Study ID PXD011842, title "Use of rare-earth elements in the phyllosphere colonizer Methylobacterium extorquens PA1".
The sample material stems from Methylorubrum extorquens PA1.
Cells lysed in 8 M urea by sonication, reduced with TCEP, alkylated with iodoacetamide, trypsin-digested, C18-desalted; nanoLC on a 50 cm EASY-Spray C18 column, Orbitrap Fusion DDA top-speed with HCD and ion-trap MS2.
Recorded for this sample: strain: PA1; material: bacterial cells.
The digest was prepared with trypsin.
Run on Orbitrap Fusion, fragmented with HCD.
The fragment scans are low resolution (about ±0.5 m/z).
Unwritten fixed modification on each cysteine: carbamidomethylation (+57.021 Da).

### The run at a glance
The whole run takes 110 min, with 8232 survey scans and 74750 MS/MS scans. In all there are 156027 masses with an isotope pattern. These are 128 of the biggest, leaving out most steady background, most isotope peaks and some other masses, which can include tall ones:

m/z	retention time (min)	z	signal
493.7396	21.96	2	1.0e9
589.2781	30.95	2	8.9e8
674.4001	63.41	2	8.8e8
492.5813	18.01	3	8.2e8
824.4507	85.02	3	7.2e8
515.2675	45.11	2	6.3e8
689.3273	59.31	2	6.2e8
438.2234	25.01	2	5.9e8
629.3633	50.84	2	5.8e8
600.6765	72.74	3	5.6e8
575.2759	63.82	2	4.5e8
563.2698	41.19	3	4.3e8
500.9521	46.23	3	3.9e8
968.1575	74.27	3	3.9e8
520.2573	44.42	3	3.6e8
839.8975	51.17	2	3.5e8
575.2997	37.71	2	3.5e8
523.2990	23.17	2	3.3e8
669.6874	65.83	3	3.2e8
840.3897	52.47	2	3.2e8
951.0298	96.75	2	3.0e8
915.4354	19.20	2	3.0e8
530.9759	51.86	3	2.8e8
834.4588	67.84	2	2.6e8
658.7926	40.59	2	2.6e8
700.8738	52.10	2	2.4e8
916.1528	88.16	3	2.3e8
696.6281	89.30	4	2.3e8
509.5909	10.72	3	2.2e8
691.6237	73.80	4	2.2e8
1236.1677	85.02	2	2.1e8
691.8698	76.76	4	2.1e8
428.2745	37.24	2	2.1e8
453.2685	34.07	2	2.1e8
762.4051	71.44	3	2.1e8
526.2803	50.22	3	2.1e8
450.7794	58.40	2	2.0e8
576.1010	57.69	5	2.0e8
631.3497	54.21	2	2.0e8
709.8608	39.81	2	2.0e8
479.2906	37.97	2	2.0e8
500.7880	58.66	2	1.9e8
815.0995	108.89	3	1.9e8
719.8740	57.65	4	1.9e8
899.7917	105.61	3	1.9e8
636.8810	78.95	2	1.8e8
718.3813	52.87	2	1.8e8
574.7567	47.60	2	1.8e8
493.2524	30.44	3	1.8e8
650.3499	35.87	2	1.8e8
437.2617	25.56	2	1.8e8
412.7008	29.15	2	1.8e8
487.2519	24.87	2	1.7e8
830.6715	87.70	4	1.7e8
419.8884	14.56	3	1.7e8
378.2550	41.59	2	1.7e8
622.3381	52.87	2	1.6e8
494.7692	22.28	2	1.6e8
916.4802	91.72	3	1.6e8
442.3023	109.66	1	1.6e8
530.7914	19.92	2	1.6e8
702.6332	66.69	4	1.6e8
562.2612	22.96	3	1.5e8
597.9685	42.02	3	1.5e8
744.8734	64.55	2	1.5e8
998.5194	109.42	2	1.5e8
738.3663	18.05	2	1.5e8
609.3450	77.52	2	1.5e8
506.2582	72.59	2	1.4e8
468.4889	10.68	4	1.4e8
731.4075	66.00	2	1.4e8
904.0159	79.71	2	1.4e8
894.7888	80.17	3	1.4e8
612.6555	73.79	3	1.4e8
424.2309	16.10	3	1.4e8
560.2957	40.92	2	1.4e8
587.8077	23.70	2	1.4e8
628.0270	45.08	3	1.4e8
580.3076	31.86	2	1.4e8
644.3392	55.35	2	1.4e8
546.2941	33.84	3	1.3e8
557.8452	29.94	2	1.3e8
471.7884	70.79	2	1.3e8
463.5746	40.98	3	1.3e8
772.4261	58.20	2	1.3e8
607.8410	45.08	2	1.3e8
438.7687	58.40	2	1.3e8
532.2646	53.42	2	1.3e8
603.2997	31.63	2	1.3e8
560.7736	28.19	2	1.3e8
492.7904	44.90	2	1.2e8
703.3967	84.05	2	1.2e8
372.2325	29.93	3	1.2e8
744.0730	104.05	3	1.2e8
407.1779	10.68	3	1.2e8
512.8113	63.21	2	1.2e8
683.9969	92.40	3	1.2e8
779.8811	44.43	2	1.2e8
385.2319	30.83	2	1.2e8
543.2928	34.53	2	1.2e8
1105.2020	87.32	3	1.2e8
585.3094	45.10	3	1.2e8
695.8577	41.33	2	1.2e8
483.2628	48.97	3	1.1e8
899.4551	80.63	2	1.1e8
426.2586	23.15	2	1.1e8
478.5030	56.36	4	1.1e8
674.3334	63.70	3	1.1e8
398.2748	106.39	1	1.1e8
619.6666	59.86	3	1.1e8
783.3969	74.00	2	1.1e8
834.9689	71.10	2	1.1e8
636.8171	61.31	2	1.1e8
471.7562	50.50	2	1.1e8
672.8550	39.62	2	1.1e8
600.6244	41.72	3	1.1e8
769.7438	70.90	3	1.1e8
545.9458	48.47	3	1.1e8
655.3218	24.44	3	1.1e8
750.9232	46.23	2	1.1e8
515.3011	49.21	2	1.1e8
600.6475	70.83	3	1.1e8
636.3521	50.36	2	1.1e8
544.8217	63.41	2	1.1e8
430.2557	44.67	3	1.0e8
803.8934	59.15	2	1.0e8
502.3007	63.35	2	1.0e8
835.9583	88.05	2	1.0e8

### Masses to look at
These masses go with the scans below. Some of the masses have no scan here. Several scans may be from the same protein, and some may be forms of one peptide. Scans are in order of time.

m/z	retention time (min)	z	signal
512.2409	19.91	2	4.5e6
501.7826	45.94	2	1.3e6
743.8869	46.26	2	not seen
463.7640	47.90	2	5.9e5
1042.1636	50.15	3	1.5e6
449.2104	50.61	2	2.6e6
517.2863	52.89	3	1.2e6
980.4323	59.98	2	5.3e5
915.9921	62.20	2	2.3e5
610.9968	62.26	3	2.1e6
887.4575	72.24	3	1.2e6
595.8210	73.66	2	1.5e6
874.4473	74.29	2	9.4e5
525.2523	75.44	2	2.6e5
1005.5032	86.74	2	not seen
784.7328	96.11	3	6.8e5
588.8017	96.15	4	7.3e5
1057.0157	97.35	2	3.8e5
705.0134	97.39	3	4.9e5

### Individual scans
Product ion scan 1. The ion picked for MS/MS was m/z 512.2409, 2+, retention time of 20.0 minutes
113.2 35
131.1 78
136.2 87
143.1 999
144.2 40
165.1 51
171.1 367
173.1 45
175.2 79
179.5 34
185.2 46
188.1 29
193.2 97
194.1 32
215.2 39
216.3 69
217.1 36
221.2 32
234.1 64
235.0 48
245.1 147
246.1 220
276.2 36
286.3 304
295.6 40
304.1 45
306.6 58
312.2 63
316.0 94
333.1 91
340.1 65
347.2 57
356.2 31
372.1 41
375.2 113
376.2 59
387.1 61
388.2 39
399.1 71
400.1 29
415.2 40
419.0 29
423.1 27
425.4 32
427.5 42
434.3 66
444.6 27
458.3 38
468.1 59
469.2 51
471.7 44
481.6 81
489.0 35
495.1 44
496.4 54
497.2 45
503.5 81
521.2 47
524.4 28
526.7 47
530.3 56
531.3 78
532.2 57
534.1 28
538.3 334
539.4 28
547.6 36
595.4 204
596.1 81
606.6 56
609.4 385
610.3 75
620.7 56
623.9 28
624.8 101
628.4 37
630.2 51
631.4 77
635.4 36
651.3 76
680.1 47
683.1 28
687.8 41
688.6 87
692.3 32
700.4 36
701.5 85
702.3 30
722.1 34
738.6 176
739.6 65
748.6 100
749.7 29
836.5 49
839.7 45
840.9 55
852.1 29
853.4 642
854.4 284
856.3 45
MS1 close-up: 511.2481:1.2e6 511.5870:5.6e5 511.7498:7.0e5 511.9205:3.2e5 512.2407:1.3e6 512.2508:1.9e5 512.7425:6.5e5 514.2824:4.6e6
Interpreted peaks: imm Y at 136.2, a2+ at 143.1, b2+ at 171.1, y1+ at 175.2, y2+ at 246.1, b3+ at 286.3, y3+ at 375.2, b4+ at 415.2, parent-H2O++ at 503.5, y4+ at 538.3, y4+ isotope at 539.4, y5+ at 609.4, y5+ isotope at 610.3, b6-H2O+ at 631.4, y6+ at 738.6, y6+ isotope at 739.6, y7+ at 853.4, y7+ isotope at 854.4
Top candidate: AVDEAYEAR
Match probability: 99%
Other contenders: nothing close
Source protein: NADH-quinone oxidoreductase subunit F (nuoF, A0AAX3WMA2, Methylorubrum extorquens)

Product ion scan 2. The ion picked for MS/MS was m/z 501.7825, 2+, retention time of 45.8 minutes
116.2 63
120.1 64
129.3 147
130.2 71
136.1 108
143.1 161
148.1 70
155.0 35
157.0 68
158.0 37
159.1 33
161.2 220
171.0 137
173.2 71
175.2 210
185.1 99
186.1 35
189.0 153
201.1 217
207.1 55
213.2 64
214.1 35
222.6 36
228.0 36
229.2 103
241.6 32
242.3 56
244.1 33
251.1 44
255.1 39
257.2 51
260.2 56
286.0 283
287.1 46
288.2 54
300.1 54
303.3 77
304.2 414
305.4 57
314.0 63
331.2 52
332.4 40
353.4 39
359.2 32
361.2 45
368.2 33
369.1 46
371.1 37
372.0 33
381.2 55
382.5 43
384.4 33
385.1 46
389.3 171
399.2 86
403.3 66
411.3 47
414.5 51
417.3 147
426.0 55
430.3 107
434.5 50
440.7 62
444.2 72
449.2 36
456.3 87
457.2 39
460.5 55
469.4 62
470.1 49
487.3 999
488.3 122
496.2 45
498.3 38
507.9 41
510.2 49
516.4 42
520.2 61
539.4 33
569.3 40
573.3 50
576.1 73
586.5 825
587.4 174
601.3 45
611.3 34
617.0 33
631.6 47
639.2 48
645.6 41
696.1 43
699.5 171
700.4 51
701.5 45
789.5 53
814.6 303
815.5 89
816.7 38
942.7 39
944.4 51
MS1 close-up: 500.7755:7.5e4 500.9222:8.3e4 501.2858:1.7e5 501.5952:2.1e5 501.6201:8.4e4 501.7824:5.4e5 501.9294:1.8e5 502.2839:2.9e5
Interpreted peaks: a2+ at 161.2, b2-H2O+ at 171.0, y1+ at 175.2, b2+ at 189.0, y2-NH3+ at 229.2, b3-H2O+ at 286.0, b3+ at 304.2, a4+ at 389.3, b4-H2O+ at 399.2, b4+ at 417.3, y4+ at 430.3, y5+ at 487.3, y5+ isotope at 488.3, b5+ at 516.4, b6+ at 573.3, y6+ at 586.5, y6+ isotope at 587.4, y7+ at 699.5, y7+ isotope at 700.4, y8+ at 814.6, y8+ isotope at 815.5
Top candidate: STDIVGAIAR
Match probability: 99%
Other contenders: nothing close
Source protein: NADH-quinone oxidoreductase subunit F (nuoF, A0AAX3WMA2, Methylorubrum extorquens)

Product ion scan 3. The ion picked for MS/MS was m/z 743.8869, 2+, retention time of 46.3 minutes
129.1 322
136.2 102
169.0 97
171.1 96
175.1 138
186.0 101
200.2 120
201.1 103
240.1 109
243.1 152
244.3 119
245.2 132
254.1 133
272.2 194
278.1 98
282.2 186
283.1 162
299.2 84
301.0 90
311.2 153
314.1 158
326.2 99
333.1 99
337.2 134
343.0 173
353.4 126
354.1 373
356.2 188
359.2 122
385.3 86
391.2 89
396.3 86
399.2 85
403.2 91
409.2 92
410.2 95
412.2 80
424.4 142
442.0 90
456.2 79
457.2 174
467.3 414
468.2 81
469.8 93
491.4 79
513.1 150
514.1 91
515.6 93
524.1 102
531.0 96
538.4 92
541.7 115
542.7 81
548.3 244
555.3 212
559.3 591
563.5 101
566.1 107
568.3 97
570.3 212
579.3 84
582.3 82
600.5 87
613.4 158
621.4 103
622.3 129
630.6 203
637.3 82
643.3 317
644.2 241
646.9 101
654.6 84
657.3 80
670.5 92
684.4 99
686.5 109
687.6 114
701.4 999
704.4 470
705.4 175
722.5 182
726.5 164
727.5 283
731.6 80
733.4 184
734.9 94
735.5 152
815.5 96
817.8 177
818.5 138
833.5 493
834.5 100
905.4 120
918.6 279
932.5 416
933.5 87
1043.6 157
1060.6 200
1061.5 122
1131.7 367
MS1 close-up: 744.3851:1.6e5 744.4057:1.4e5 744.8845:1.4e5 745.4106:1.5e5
Interpreted peaks: y1-H2O+ at 129.1, b2+ at 171.1, a3+ at 200.2, b4+ at 356.2, b5-H2O+ at 409.2, b5-NH3+ at 410.2, y4+ at 491.4, y10++ at 531.0, b6-NH3+ at 538.4, y5+ at 548.3, b6+ at 555.3, y14++ at 687.6, y7+ at 704.4, y7+ isotope at 705.4, parent-H2O++ at 734.9, y8-H2O+ at 815.5, y8+ at 833.5, y8+ isotope at 834.5, y9+ at 932.5, y9+ isotope at 933.5, y10-NH3+ at 1043.6, y10+ at 1060.6, y10+ isotope at 1061.5, y11+ at 1131.7
Top candidate: LGGQAQVEGVGGTWK
Match probability: 99%
Other contenders: nothing close
Source protein: histidine kinase (KEC54_09565, A0AAX3WLS2, Methylorubrum extorquens)

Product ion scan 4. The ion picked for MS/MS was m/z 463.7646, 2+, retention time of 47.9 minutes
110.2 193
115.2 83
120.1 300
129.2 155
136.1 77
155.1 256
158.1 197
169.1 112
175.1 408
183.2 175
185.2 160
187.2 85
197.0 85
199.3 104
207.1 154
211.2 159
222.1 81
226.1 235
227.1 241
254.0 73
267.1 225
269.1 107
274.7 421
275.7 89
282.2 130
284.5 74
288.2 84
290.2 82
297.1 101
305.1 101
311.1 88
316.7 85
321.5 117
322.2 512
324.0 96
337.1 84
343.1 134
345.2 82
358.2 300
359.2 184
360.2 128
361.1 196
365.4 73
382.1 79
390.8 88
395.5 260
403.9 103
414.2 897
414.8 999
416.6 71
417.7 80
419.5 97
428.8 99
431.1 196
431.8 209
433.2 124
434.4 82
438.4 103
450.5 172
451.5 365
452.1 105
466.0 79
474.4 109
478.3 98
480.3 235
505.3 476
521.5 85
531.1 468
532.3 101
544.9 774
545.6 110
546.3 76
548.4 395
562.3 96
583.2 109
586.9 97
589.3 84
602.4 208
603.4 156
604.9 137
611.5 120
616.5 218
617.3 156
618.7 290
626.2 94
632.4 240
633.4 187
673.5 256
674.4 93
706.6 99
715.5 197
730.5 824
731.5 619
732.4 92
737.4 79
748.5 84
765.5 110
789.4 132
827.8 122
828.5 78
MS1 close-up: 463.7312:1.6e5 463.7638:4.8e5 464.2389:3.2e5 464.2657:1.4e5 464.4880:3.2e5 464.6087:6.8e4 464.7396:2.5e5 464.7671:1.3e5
Interpreted peaks: a2+ at 169.1, y1+ at 175.1, b2+ at 197.0, a3+ at 226.1, b3+ at 254.0, y2+ at 361.1, y8++ at 414.2, y3+ at 474.4, y4+ at 531.1, y4+ isotope at 532.3, b7-H2O+ at 548.4, y5+ at 602.4, y6+ at 673.5, y6+ isotope at 674.4, y7+ at 730.5
Top candidate: VPGAAGLWR
Match probability: 99%
Other contenders: nothing close
Source protein: histidine kinase (KEC54_09565, A0AAX3WLS2, Methylorubrum extorquens)

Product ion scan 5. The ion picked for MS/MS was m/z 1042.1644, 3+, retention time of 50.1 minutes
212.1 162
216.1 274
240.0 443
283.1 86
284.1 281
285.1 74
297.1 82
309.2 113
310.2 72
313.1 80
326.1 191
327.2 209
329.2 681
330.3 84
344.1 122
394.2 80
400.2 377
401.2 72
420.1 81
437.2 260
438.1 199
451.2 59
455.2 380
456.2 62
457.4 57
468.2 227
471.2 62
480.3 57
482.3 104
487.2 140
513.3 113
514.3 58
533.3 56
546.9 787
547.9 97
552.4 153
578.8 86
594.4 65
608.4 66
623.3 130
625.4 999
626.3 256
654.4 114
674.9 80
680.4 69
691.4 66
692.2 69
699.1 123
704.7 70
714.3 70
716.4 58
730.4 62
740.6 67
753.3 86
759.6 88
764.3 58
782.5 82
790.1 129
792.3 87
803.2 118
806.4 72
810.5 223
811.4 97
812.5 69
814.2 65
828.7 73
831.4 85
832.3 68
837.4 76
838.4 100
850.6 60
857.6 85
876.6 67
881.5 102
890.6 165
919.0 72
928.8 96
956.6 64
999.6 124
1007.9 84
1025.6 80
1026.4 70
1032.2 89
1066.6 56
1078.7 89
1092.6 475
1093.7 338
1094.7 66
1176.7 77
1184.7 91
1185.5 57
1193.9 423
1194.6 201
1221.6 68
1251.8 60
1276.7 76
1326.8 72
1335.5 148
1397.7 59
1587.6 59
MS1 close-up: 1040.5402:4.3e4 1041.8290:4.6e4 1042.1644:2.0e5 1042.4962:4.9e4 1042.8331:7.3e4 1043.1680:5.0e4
Interpreted peaks: no assignments
Top candidate: unassigned

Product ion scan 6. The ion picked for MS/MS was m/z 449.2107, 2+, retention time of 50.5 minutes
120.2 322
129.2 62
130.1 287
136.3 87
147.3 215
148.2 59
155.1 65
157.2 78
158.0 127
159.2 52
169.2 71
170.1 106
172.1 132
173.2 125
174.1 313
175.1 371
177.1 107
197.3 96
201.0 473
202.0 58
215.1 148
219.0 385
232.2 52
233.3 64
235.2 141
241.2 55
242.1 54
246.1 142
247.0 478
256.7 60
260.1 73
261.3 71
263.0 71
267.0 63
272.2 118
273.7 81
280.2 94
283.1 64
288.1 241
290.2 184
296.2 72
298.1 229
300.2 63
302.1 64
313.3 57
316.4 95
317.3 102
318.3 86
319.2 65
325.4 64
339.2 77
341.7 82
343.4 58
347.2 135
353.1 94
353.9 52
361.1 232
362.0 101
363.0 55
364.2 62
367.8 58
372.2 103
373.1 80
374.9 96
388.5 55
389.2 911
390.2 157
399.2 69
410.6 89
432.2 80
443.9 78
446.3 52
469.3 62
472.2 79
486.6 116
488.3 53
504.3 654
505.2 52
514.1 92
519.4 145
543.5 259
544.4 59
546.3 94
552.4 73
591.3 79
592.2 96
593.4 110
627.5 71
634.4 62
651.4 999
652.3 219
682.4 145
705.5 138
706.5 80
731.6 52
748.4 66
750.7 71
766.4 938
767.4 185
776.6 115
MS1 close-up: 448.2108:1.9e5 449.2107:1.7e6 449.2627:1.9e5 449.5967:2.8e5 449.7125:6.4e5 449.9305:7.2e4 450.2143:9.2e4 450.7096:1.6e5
Interpreted peaks: imm F at 120.2, y1-H2O+ at 157.2, y1+ at 175.1, a2+ at 219.0, b2+ at 247.0, y2+ at 288.1, y3-NH3+ at 372.2, y3+ at 389.2, y3+ isotope at 390.2, y4+ at 504.3, y4+ isotope at 505.2, b5-H2O+ at 592.2, y5+ at 651.4, y5+ isotope at 652.3, y6-H2O+ at 748.4, y6+ at 766.4, y6+ isotope at 767.4
Top candidate: MDFDTLR
Match probability: 99%
Other contenders: nothing close
Source protein: NADH-quinone oxidoreductase subunit F (nuoF, A0AAX3WMA2, Methylorubrum extorquens)

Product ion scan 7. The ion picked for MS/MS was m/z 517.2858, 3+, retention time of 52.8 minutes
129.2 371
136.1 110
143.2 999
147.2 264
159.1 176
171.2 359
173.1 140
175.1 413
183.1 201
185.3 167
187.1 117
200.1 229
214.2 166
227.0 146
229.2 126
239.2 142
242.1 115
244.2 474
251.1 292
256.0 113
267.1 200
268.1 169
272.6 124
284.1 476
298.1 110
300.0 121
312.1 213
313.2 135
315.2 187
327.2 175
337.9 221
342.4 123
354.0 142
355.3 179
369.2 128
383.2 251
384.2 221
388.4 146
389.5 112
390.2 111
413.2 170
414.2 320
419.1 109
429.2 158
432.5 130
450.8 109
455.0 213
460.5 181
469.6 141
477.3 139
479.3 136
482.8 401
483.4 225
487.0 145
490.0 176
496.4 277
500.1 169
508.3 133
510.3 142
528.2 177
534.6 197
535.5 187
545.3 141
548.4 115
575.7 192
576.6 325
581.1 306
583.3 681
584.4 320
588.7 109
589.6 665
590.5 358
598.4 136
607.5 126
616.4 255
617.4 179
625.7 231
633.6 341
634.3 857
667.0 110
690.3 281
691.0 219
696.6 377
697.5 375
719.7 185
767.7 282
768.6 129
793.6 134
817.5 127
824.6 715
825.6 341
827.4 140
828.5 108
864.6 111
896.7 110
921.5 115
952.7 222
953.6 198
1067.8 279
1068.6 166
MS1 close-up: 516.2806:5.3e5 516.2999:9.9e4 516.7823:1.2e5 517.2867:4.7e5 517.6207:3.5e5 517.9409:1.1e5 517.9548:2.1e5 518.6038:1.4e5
Interpreted peaks: a2+ at 143.2, b2+ at 171.2, y1+ at 175.1, b3+ at 284.1, y2+ at 312.1, b4+ at 355.3, y3+ at 383.2, b5+ at 483.4, y4+ at 496.4, b12++ at 528.2, y11++ at 534.6, y5+ at 583.3, b6+ or y12++ at 598.4, y13++ at 634.3, y6+ at 696.6, y7+ at 767.7, y7+ isotope at 768.6, y8+ at 824.6, y8+ isotope at 825.6, y10+ at 952.7
Top candidate: GLIAQDGAGALSLAHR
Match probability: 99%
Other contenders: nothing close
Source protein: histidine kinase (KEC54_09565, A0AAX3WLS2, Methylorubrum extorquens)

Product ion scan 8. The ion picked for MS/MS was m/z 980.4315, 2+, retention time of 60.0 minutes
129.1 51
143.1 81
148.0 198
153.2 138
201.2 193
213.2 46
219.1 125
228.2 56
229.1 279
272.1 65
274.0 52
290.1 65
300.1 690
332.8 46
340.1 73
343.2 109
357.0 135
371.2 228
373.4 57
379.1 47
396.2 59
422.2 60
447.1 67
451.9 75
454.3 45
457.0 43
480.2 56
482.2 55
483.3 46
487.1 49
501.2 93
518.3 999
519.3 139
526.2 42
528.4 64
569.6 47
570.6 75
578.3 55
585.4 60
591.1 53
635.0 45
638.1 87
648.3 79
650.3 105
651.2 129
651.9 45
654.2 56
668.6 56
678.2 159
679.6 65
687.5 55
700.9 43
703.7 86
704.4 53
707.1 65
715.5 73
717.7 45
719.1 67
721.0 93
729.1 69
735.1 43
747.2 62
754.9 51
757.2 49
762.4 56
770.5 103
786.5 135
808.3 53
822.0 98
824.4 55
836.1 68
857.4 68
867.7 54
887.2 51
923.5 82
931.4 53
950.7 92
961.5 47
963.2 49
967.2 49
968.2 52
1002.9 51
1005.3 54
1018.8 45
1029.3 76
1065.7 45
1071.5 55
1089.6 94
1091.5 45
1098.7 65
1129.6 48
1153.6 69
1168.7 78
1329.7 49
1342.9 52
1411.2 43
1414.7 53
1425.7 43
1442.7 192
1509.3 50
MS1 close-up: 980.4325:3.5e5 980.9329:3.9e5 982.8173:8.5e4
Interpreted peaks: y1+ at 148.0, a2+ or y2-H2O+ at 201.2, y2+ at 219.1, b2+ at 229.1, y3-H2O+ at 272.1, y3+ at 290.1, b3-NH3+ at 340.1, b3+ at 357.0, y5-NH3+ at 501.2, y5+ at 518.3, y5+ isotope at 519.3, a6+ at 650.3, b6+ at 678.2, y14++ at 721.0, b14++ at 770.5, y10+ at 1071.5, b13+ at 1442.7
Top candidate: IDQYSANPHMDAVPMAAE
Match probability: 99%
Other contenders: nothing close
Source protein: NADH-quinone oxidoreductase subunit F (nuoF, A0AAX3WMA2, Methylorubrum extorquens)

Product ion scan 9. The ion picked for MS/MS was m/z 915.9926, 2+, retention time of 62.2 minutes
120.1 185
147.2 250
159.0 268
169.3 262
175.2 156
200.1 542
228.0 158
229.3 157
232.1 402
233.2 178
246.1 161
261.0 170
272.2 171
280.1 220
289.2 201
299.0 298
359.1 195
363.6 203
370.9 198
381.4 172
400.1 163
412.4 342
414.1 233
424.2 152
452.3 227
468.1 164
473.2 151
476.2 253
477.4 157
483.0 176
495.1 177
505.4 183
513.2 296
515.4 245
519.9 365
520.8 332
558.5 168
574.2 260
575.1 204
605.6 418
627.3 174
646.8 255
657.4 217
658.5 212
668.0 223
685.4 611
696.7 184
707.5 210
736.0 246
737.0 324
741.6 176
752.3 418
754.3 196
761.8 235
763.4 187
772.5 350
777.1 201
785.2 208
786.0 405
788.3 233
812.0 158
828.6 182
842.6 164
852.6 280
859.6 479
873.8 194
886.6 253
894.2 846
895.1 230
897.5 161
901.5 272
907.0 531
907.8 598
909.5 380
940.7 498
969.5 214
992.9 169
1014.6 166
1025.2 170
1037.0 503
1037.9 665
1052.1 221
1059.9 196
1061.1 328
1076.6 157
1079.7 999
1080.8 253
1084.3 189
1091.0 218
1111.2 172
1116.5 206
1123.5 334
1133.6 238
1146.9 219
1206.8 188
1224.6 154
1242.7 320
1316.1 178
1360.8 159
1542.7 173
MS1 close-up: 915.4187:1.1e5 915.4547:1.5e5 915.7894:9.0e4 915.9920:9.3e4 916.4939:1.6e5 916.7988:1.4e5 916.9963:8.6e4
Interpreted peaks: imm F at 120.1, y1+ at 147.2, y2-H2O+ at 200.1, b2+ at 261.0, y3-NH3+ at 272.2, y3+ at 289.2, b4+ at 476.2, y7+ at 685.4, b6+ at 752.3, y8+ at 772.5, y15++ at 786.0, y16++ at 859.6, parent-H2O++ at 907.0, y9+ at 909.5, y11+ at 1079.7, y11+ isotope at 1080.8, y12-H2O+ at 1224.6, y12+ at 1242.7, b14+ at 1542.7
Top candidate: IFTNLYGLHSPGLEAAK
Match probability: 99%
Other contenders: nothing close
Source protein: NADH-quinone oxidoreductase subunit F (nuoF, A0AAX3WMA2, Methylorubrum extorquens)

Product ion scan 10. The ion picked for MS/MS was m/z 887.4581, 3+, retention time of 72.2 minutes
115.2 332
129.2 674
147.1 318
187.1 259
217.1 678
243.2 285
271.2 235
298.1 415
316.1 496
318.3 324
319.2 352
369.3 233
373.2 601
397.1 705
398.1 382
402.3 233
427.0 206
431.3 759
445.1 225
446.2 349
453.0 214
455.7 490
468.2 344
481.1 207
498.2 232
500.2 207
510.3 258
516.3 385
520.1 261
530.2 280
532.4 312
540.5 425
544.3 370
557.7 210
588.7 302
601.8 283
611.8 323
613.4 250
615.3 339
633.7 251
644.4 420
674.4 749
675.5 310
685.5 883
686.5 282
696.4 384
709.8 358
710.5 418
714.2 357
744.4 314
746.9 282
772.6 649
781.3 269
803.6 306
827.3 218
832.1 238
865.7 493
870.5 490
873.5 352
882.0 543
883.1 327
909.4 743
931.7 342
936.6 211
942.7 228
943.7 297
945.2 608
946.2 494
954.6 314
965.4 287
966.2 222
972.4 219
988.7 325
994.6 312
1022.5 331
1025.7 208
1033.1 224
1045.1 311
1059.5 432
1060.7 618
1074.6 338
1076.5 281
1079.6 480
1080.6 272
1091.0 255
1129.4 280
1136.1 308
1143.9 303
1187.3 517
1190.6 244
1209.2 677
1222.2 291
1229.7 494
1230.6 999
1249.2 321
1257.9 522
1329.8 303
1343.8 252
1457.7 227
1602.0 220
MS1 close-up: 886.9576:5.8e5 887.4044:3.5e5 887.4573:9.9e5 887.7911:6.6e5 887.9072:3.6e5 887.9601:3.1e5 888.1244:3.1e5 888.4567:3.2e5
Relative to scan 9, the neutral mass is about 829.38 Da heavier. The peaks in common include that scan's y1+, y7+, y8+, y9+ and y11+.
Interpreted peaks: y1-H2O+ at 129.2, y1+ at 147.1, b3+ at 316.1, b4+ at 431.3, y13+++ at 453.0, y11++ at 540.5, b6+ at 674.4, b6+ isotope at 675.5, y7+ at 685.5, y7+ isotope at 686.5, b12++ at 709.8, y20+++ at 744.4, y8+ at 772.6, y9+ at 909.4, b16++ at 945.2, b17++ at 988.7, y10+ at 1022.5, y11+ at 1079.6, y11+ isotope at 1080.6, b22++ at 1222.2, b23++ at 1257.9
Top candidate: MLADQDRIFTNLYGLHSPGLEAAK
Match probability: 99%
Other contenders: nothing close
Source protein: NADH-quinone oxidoreductase subunit F (nuoF, A0AAX3WMA2, Methylorubrum extorquens)

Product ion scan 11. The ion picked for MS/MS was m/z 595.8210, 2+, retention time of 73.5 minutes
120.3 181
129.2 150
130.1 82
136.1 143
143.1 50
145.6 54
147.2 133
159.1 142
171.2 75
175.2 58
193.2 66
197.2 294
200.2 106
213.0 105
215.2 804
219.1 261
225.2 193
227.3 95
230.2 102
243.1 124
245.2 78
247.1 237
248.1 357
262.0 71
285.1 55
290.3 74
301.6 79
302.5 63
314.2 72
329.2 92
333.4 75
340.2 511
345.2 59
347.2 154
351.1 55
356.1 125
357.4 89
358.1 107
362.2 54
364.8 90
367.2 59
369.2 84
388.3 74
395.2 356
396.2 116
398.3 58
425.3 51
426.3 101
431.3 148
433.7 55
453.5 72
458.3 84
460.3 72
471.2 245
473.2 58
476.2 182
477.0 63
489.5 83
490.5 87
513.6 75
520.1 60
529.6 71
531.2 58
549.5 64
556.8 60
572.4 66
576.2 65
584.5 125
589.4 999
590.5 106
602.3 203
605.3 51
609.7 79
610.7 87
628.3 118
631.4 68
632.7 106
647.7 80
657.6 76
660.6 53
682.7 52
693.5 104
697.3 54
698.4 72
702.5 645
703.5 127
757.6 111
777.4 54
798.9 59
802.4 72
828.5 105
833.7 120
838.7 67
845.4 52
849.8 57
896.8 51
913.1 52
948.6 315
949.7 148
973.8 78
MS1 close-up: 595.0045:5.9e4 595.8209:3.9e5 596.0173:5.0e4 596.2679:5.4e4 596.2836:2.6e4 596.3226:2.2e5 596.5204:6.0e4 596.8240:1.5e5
Interpreted peaks: y1+ at 147.2, a2+ at 215.2, b2-H2O+ at 225.2, y2-H2O+ at 230.2, b2+ at 243.1, y2+ at 248.1, y3-H2O+ at 329.2, b3-H2O+ at 340.2, y3+ at 347.2, b3+ at 358.1, y4-H2O+ at 458.3, b4-H2O+ at 471.2, y4+ at 476.2, y4+ isotope at 477.0, y5-NH3+ at 572.4, y5+ at 589.4, y5+ isotope at 590.5, b5+ at 602.3, b6-H2O+ at 697.3, y6+ at 702.5, y6+ isotope at 703.5, y8+ at 948.6, y8+ isotope at 949.7
Top candidate: EIDMLLEVTK
Match probability: 99%
Other contenders: nothing close
Source protein: NADH-quinone oxidoreductase subunit F (nuoF, A0AAX3WMA2, Methylorubrum extorquens)

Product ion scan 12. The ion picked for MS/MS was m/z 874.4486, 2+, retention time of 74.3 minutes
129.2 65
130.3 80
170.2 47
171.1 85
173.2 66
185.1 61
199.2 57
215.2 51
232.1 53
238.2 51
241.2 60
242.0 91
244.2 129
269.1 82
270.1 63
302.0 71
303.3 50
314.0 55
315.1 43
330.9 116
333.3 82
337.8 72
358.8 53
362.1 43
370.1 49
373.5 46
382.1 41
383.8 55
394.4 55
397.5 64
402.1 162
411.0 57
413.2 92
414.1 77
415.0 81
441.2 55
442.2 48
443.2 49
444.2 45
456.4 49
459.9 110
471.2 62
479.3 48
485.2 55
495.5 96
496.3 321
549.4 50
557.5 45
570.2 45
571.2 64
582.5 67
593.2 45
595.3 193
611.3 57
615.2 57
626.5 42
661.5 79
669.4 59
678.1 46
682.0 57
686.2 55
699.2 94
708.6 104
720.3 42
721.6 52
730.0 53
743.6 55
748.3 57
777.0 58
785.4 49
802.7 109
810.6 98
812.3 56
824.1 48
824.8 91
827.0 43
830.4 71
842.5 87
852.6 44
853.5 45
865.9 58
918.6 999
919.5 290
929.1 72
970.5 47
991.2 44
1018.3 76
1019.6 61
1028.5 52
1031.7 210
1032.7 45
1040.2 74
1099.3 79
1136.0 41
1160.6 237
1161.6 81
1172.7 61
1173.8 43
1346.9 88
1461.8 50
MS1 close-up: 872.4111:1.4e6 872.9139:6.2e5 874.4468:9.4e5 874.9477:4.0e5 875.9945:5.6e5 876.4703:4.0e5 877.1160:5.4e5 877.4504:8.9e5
Interpreted peaks: y2-NH3+ at 215.2, y2+ at 232.1, b3-H2O+ at 269.1, y3+ at 333.3, b4+ at 402.1, b5-H2O+ at 441.2, y8++ at 459.9, y4-NH3+ at 479.3, y4+ at 496.3, b6-H2O+ at 570.2, b6-NH3+ at 571.2, y5+ at 595.3, b7-H2O+ at 699.2, y6+ at 708.6, b8-H2O+ at 812.3, b8+ at 830.4, y8+ at 918.6, y8+ isotope at 919.5, y9+ at 1031.7, y9+ isotope at 1032.7, y10+ at 1160.6, y10+ isotope at 1161.6, y12+ at 1346.9, y13+ at 1461.8
Top candidate: ASQDGEELPIIVYTGR
Match probability: 99%
Other contenders: nothing close
Source protein: histidine kinase (KEC54_09565, A0AAX3WLS2, Methylorubrum extorquens)

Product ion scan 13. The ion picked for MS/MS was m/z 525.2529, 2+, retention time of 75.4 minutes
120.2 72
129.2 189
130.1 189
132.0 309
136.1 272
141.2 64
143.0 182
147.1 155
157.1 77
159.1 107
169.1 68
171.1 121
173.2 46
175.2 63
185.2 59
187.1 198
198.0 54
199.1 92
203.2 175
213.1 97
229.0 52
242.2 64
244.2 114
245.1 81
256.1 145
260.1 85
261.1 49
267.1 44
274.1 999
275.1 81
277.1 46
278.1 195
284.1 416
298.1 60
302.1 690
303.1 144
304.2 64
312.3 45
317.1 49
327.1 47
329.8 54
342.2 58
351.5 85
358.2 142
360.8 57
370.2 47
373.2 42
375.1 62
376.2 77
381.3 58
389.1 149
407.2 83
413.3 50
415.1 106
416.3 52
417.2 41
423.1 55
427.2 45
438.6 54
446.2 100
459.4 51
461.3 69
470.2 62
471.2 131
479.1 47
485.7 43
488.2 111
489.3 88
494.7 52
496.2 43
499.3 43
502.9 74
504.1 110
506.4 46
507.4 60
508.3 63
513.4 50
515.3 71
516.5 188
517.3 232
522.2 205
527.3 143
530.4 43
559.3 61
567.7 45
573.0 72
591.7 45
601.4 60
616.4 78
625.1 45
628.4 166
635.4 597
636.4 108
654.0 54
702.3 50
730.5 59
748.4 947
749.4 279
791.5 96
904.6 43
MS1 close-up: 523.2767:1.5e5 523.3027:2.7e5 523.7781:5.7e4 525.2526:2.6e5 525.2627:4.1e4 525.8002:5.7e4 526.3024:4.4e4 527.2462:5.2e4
Interpreted peaks: y1+ at 147.1, imm W at 159.1, y2-H2O+ at 260.1, a2+ at 274.1, y2+ at 278.1, b2-H2O+ at 284.1, b2+ at 302.1, y3+ at 407.2, b3+ at 415.1, parent-H2O++ at 516.5, y4+ at 522.2, y5+ at 635.4, y5+ isotope at 636.4, y6-H2O+ at 730.5, y6+ at 748.4, y6+ isotope at 749.4
Top candidate: DWIIDEMK
Match probability: 99%
Other contenders: nothing close
Source protein: NADH-quinone oxidoreductase subunit F (nuoF, A0AAX3WMA2, Methylorubrum extorquens)

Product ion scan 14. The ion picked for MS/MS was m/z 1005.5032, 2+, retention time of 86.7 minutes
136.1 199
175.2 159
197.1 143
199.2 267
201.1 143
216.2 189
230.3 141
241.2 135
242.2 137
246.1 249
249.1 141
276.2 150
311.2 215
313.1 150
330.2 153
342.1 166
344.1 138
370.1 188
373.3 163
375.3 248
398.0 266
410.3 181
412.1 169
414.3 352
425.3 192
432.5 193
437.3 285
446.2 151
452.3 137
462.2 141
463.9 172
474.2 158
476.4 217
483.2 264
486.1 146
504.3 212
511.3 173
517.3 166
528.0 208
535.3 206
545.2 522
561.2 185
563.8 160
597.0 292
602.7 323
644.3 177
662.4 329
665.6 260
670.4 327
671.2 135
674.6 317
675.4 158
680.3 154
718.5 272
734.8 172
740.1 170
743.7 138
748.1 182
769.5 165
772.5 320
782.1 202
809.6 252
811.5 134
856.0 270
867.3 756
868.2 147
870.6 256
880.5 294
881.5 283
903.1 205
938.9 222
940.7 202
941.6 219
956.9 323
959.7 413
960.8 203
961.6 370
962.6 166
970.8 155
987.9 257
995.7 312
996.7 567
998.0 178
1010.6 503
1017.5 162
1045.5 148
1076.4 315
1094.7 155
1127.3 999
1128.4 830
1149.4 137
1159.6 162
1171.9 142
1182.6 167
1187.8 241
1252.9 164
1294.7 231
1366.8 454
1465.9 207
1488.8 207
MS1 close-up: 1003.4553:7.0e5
Interpreted peaks: y1+ at 175.2, b2+ at 199.2, y2+ at 276.2, b3+ at 313.1, y3+ at 375.3, b4+ at 414.3, y4+ at 504.3, a5+ at 517.3, b5+ at 545.2, b6+ at 644.3, y6+ at 662.4, y7+ at 809.6, parent-H2O++ at 996.7, y9+ at 1010.6, y12+ at 1366.8, y13+ at 1465.9, b14-H2O+ at 1488.8
Top candidate: VVNTMVDQLNSFASEVTR
Match probability: 99%
Other contenders: nothing close
Source protein: histidine kinase (KEC54_09565, A0AAX3WLS2, Methylorubrum extorquens)

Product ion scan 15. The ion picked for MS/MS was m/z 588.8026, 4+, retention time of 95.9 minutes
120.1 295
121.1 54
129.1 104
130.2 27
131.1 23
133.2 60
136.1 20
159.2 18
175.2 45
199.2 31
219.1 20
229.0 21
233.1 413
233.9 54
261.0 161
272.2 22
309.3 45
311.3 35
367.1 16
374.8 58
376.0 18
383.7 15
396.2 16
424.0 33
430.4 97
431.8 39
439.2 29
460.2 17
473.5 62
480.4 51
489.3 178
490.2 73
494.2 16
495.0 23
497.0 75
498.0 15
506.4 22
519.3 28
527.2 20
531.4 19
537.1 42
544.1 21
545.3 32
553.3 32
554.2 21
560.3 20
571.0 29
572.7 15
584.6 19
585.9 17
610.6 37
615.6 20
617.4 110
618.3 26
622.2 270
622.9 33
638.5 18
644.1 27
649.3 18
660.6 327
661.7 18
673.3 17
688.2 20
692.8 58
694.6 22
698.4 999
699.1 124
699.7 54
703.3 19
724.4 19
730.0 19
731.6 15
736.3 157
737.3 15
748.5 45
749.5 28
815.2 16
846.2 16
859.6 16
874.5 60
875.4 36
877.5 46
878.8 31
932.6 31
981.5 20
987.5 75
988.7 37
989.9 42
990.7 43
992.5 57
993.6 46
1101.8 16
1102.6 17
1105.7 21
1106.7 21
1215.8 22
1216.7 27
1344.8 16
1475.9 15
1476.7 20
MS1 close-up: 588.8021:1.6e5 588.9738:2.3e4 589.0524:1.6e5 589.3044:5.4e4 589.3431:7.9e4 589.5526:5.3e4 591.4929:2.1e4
Interpreted peaks: imm F at 120.1, y1+ at 175.2, a2+ at 233.1, b2+ at 261.0, y6++ at 309.3, y7++ at 374.8, y8-H2O++ at 430.4, y5+ or b4+ at 489.3, y10++ at 553.3, y6+ at 617.4, y6+ isotope at 618.3, y16+++ or b15+++ at 622.2, y17+++ at 660.6, y18+++ at 698.4, y7+ at 748.5, y7+ isotope at 749.5, y8+ at 877.5, y17++ at 989.9, y9+ at 992.5, y10+ at 1105.7
Top candidate: FLLDMGRDWIIDEMKGSGLR
Match probability: 99%
Other contenders: nothing close
Source protein: NADH-quinone oxidoreductase subunit F (nuoF, A0AAX3WMA2, Methylorubrum extorquens)

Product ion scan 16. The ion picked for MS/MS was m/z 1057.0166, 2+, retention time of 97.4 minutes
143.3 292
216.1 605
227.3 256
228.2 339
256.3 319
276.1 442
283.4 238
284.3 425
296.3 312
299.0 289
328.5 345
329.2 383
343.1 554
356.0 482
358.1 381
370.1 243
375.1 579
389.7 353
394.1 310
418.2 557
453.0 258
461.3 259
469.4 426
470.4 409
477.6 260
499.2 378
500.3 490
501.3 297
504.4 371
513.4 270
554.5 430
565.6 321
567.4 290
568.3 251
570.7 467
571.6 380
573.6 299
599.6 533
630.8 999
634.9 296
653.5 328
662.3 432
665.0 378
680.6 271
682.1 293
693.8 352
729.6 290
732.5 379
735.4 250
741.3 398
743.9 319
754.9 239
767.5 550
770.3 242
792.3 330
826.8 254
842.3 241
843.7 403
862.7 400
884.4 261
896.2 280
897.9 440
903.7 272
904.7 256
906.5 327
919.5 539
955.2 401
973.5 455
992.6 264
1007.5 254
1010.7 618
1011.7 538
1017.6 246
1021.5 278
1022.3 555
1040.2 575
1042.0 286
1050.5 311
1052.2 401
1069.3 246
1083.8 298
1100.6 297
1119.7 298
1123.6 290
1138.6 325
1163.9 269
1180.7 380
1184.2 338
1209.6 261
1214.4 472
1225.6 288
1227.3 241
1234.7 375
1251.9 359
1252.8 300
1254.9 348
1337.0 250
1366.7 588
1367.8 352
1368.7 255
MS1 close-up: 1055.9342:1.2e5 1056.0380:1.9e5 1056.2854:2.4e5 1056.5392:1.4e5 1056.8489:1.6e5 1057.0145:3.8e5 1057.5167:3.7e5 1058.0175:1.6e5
Interpreted peaks: y2+ at 276.1, y3+ at 375.1, b5-H2O+ at 499.2, b5-NH3+ at 500.3, y4+ at 504.4, y6+ at 662.3, y8+ at 896.2, y16++ at 906.5, y9+ at 1010.7, y10+ at 1123.6, y12+ at 1366.7, y12+ isotope at 1367.8
Top candidate: STINTMVDQLNSFASEVTR
Match probability: 99%
Other contenders: nothing close
Source protein: histidine kinase (KEC54_09565, A0AAX3WLS2, Methylorubrum extorquens)

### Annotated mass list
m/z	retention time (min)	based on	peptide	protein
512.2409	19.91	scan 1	AVDEAYEAR	nuoF
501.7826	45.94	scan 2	STDIVGAIAR	nuoF
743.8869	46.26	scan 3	LGGQAQVEGVGGTWK	histidine kinase (A0AAX3WLS2)
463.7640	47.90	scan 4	VPGAAGLWR	histidine kinase (A0AAX3WLS2)
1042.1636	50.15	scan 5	unknown	-
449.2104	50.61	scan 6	MDFDTLR	nuoF
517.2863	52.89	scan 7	GLIAQDGAGALSLAHR	histidine kinase (A0AAX3WLS2)
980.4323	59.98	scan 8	IDQYSANPHMDAVPMAAE	nuoF
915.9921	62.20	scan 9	IFTNLYGLHSPGLEAAK	nuoF
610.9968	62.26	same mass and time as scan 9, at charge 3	IFTNLYGLHSPGLEAAK	nuoF
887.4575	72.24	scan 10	MLADQDRIFTNLYGLHSPGLEAAK	nuoF
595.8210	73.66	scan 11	EIDMLLEVTK	nuoF
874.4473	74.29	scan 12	ASQDGEELPIIVYTGR	histidine kinase (A0AAX3WLS2)
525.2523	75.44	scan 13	DWIIDEMK	nuoF
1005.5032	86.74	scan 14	VVNTMVDQLNSFASEVTR	histidine kinase (A0AAX3WLS2)
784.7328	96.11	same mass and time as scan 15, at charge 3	FLLDMGRDWIIDEMKGSGLR	nuoF
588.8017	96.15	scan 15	FLLDMGRDWIIDEMKGSGLR	nuoF
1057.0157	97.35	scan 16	STINTMVDQLNSFASEVTR	histidine kinase (A0AAX3WLS2)
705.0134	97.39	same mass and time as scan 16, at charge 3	STINTMVDQLNSFASEVTR	histidine kinase (A0AAX3WLS2)

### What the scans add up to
- Scans 1, 2, 6, 8, 9, 10, 11, 13 and 15: 9 peptides of NADH-quinone oxidoreductase subunit F (nuoF, A0AAX3WMA2, Methylorubrum extorquens). These scans cover residues 1-24, 34-53, 139-147, 303-309, 326-335, 374-383 and 416-433 of its 433 residues.
- Scans 3, 4, 7, 12, 14 and 16: 6 peptides of histidine kinase (KEC54_09565, A0AAX3WLS2, Methylorubrum extorquens). These scans cover residues 140-157, 231-249, 352-366, 910-918, 1554-1569 and 1717-1732 of its 1937 residues.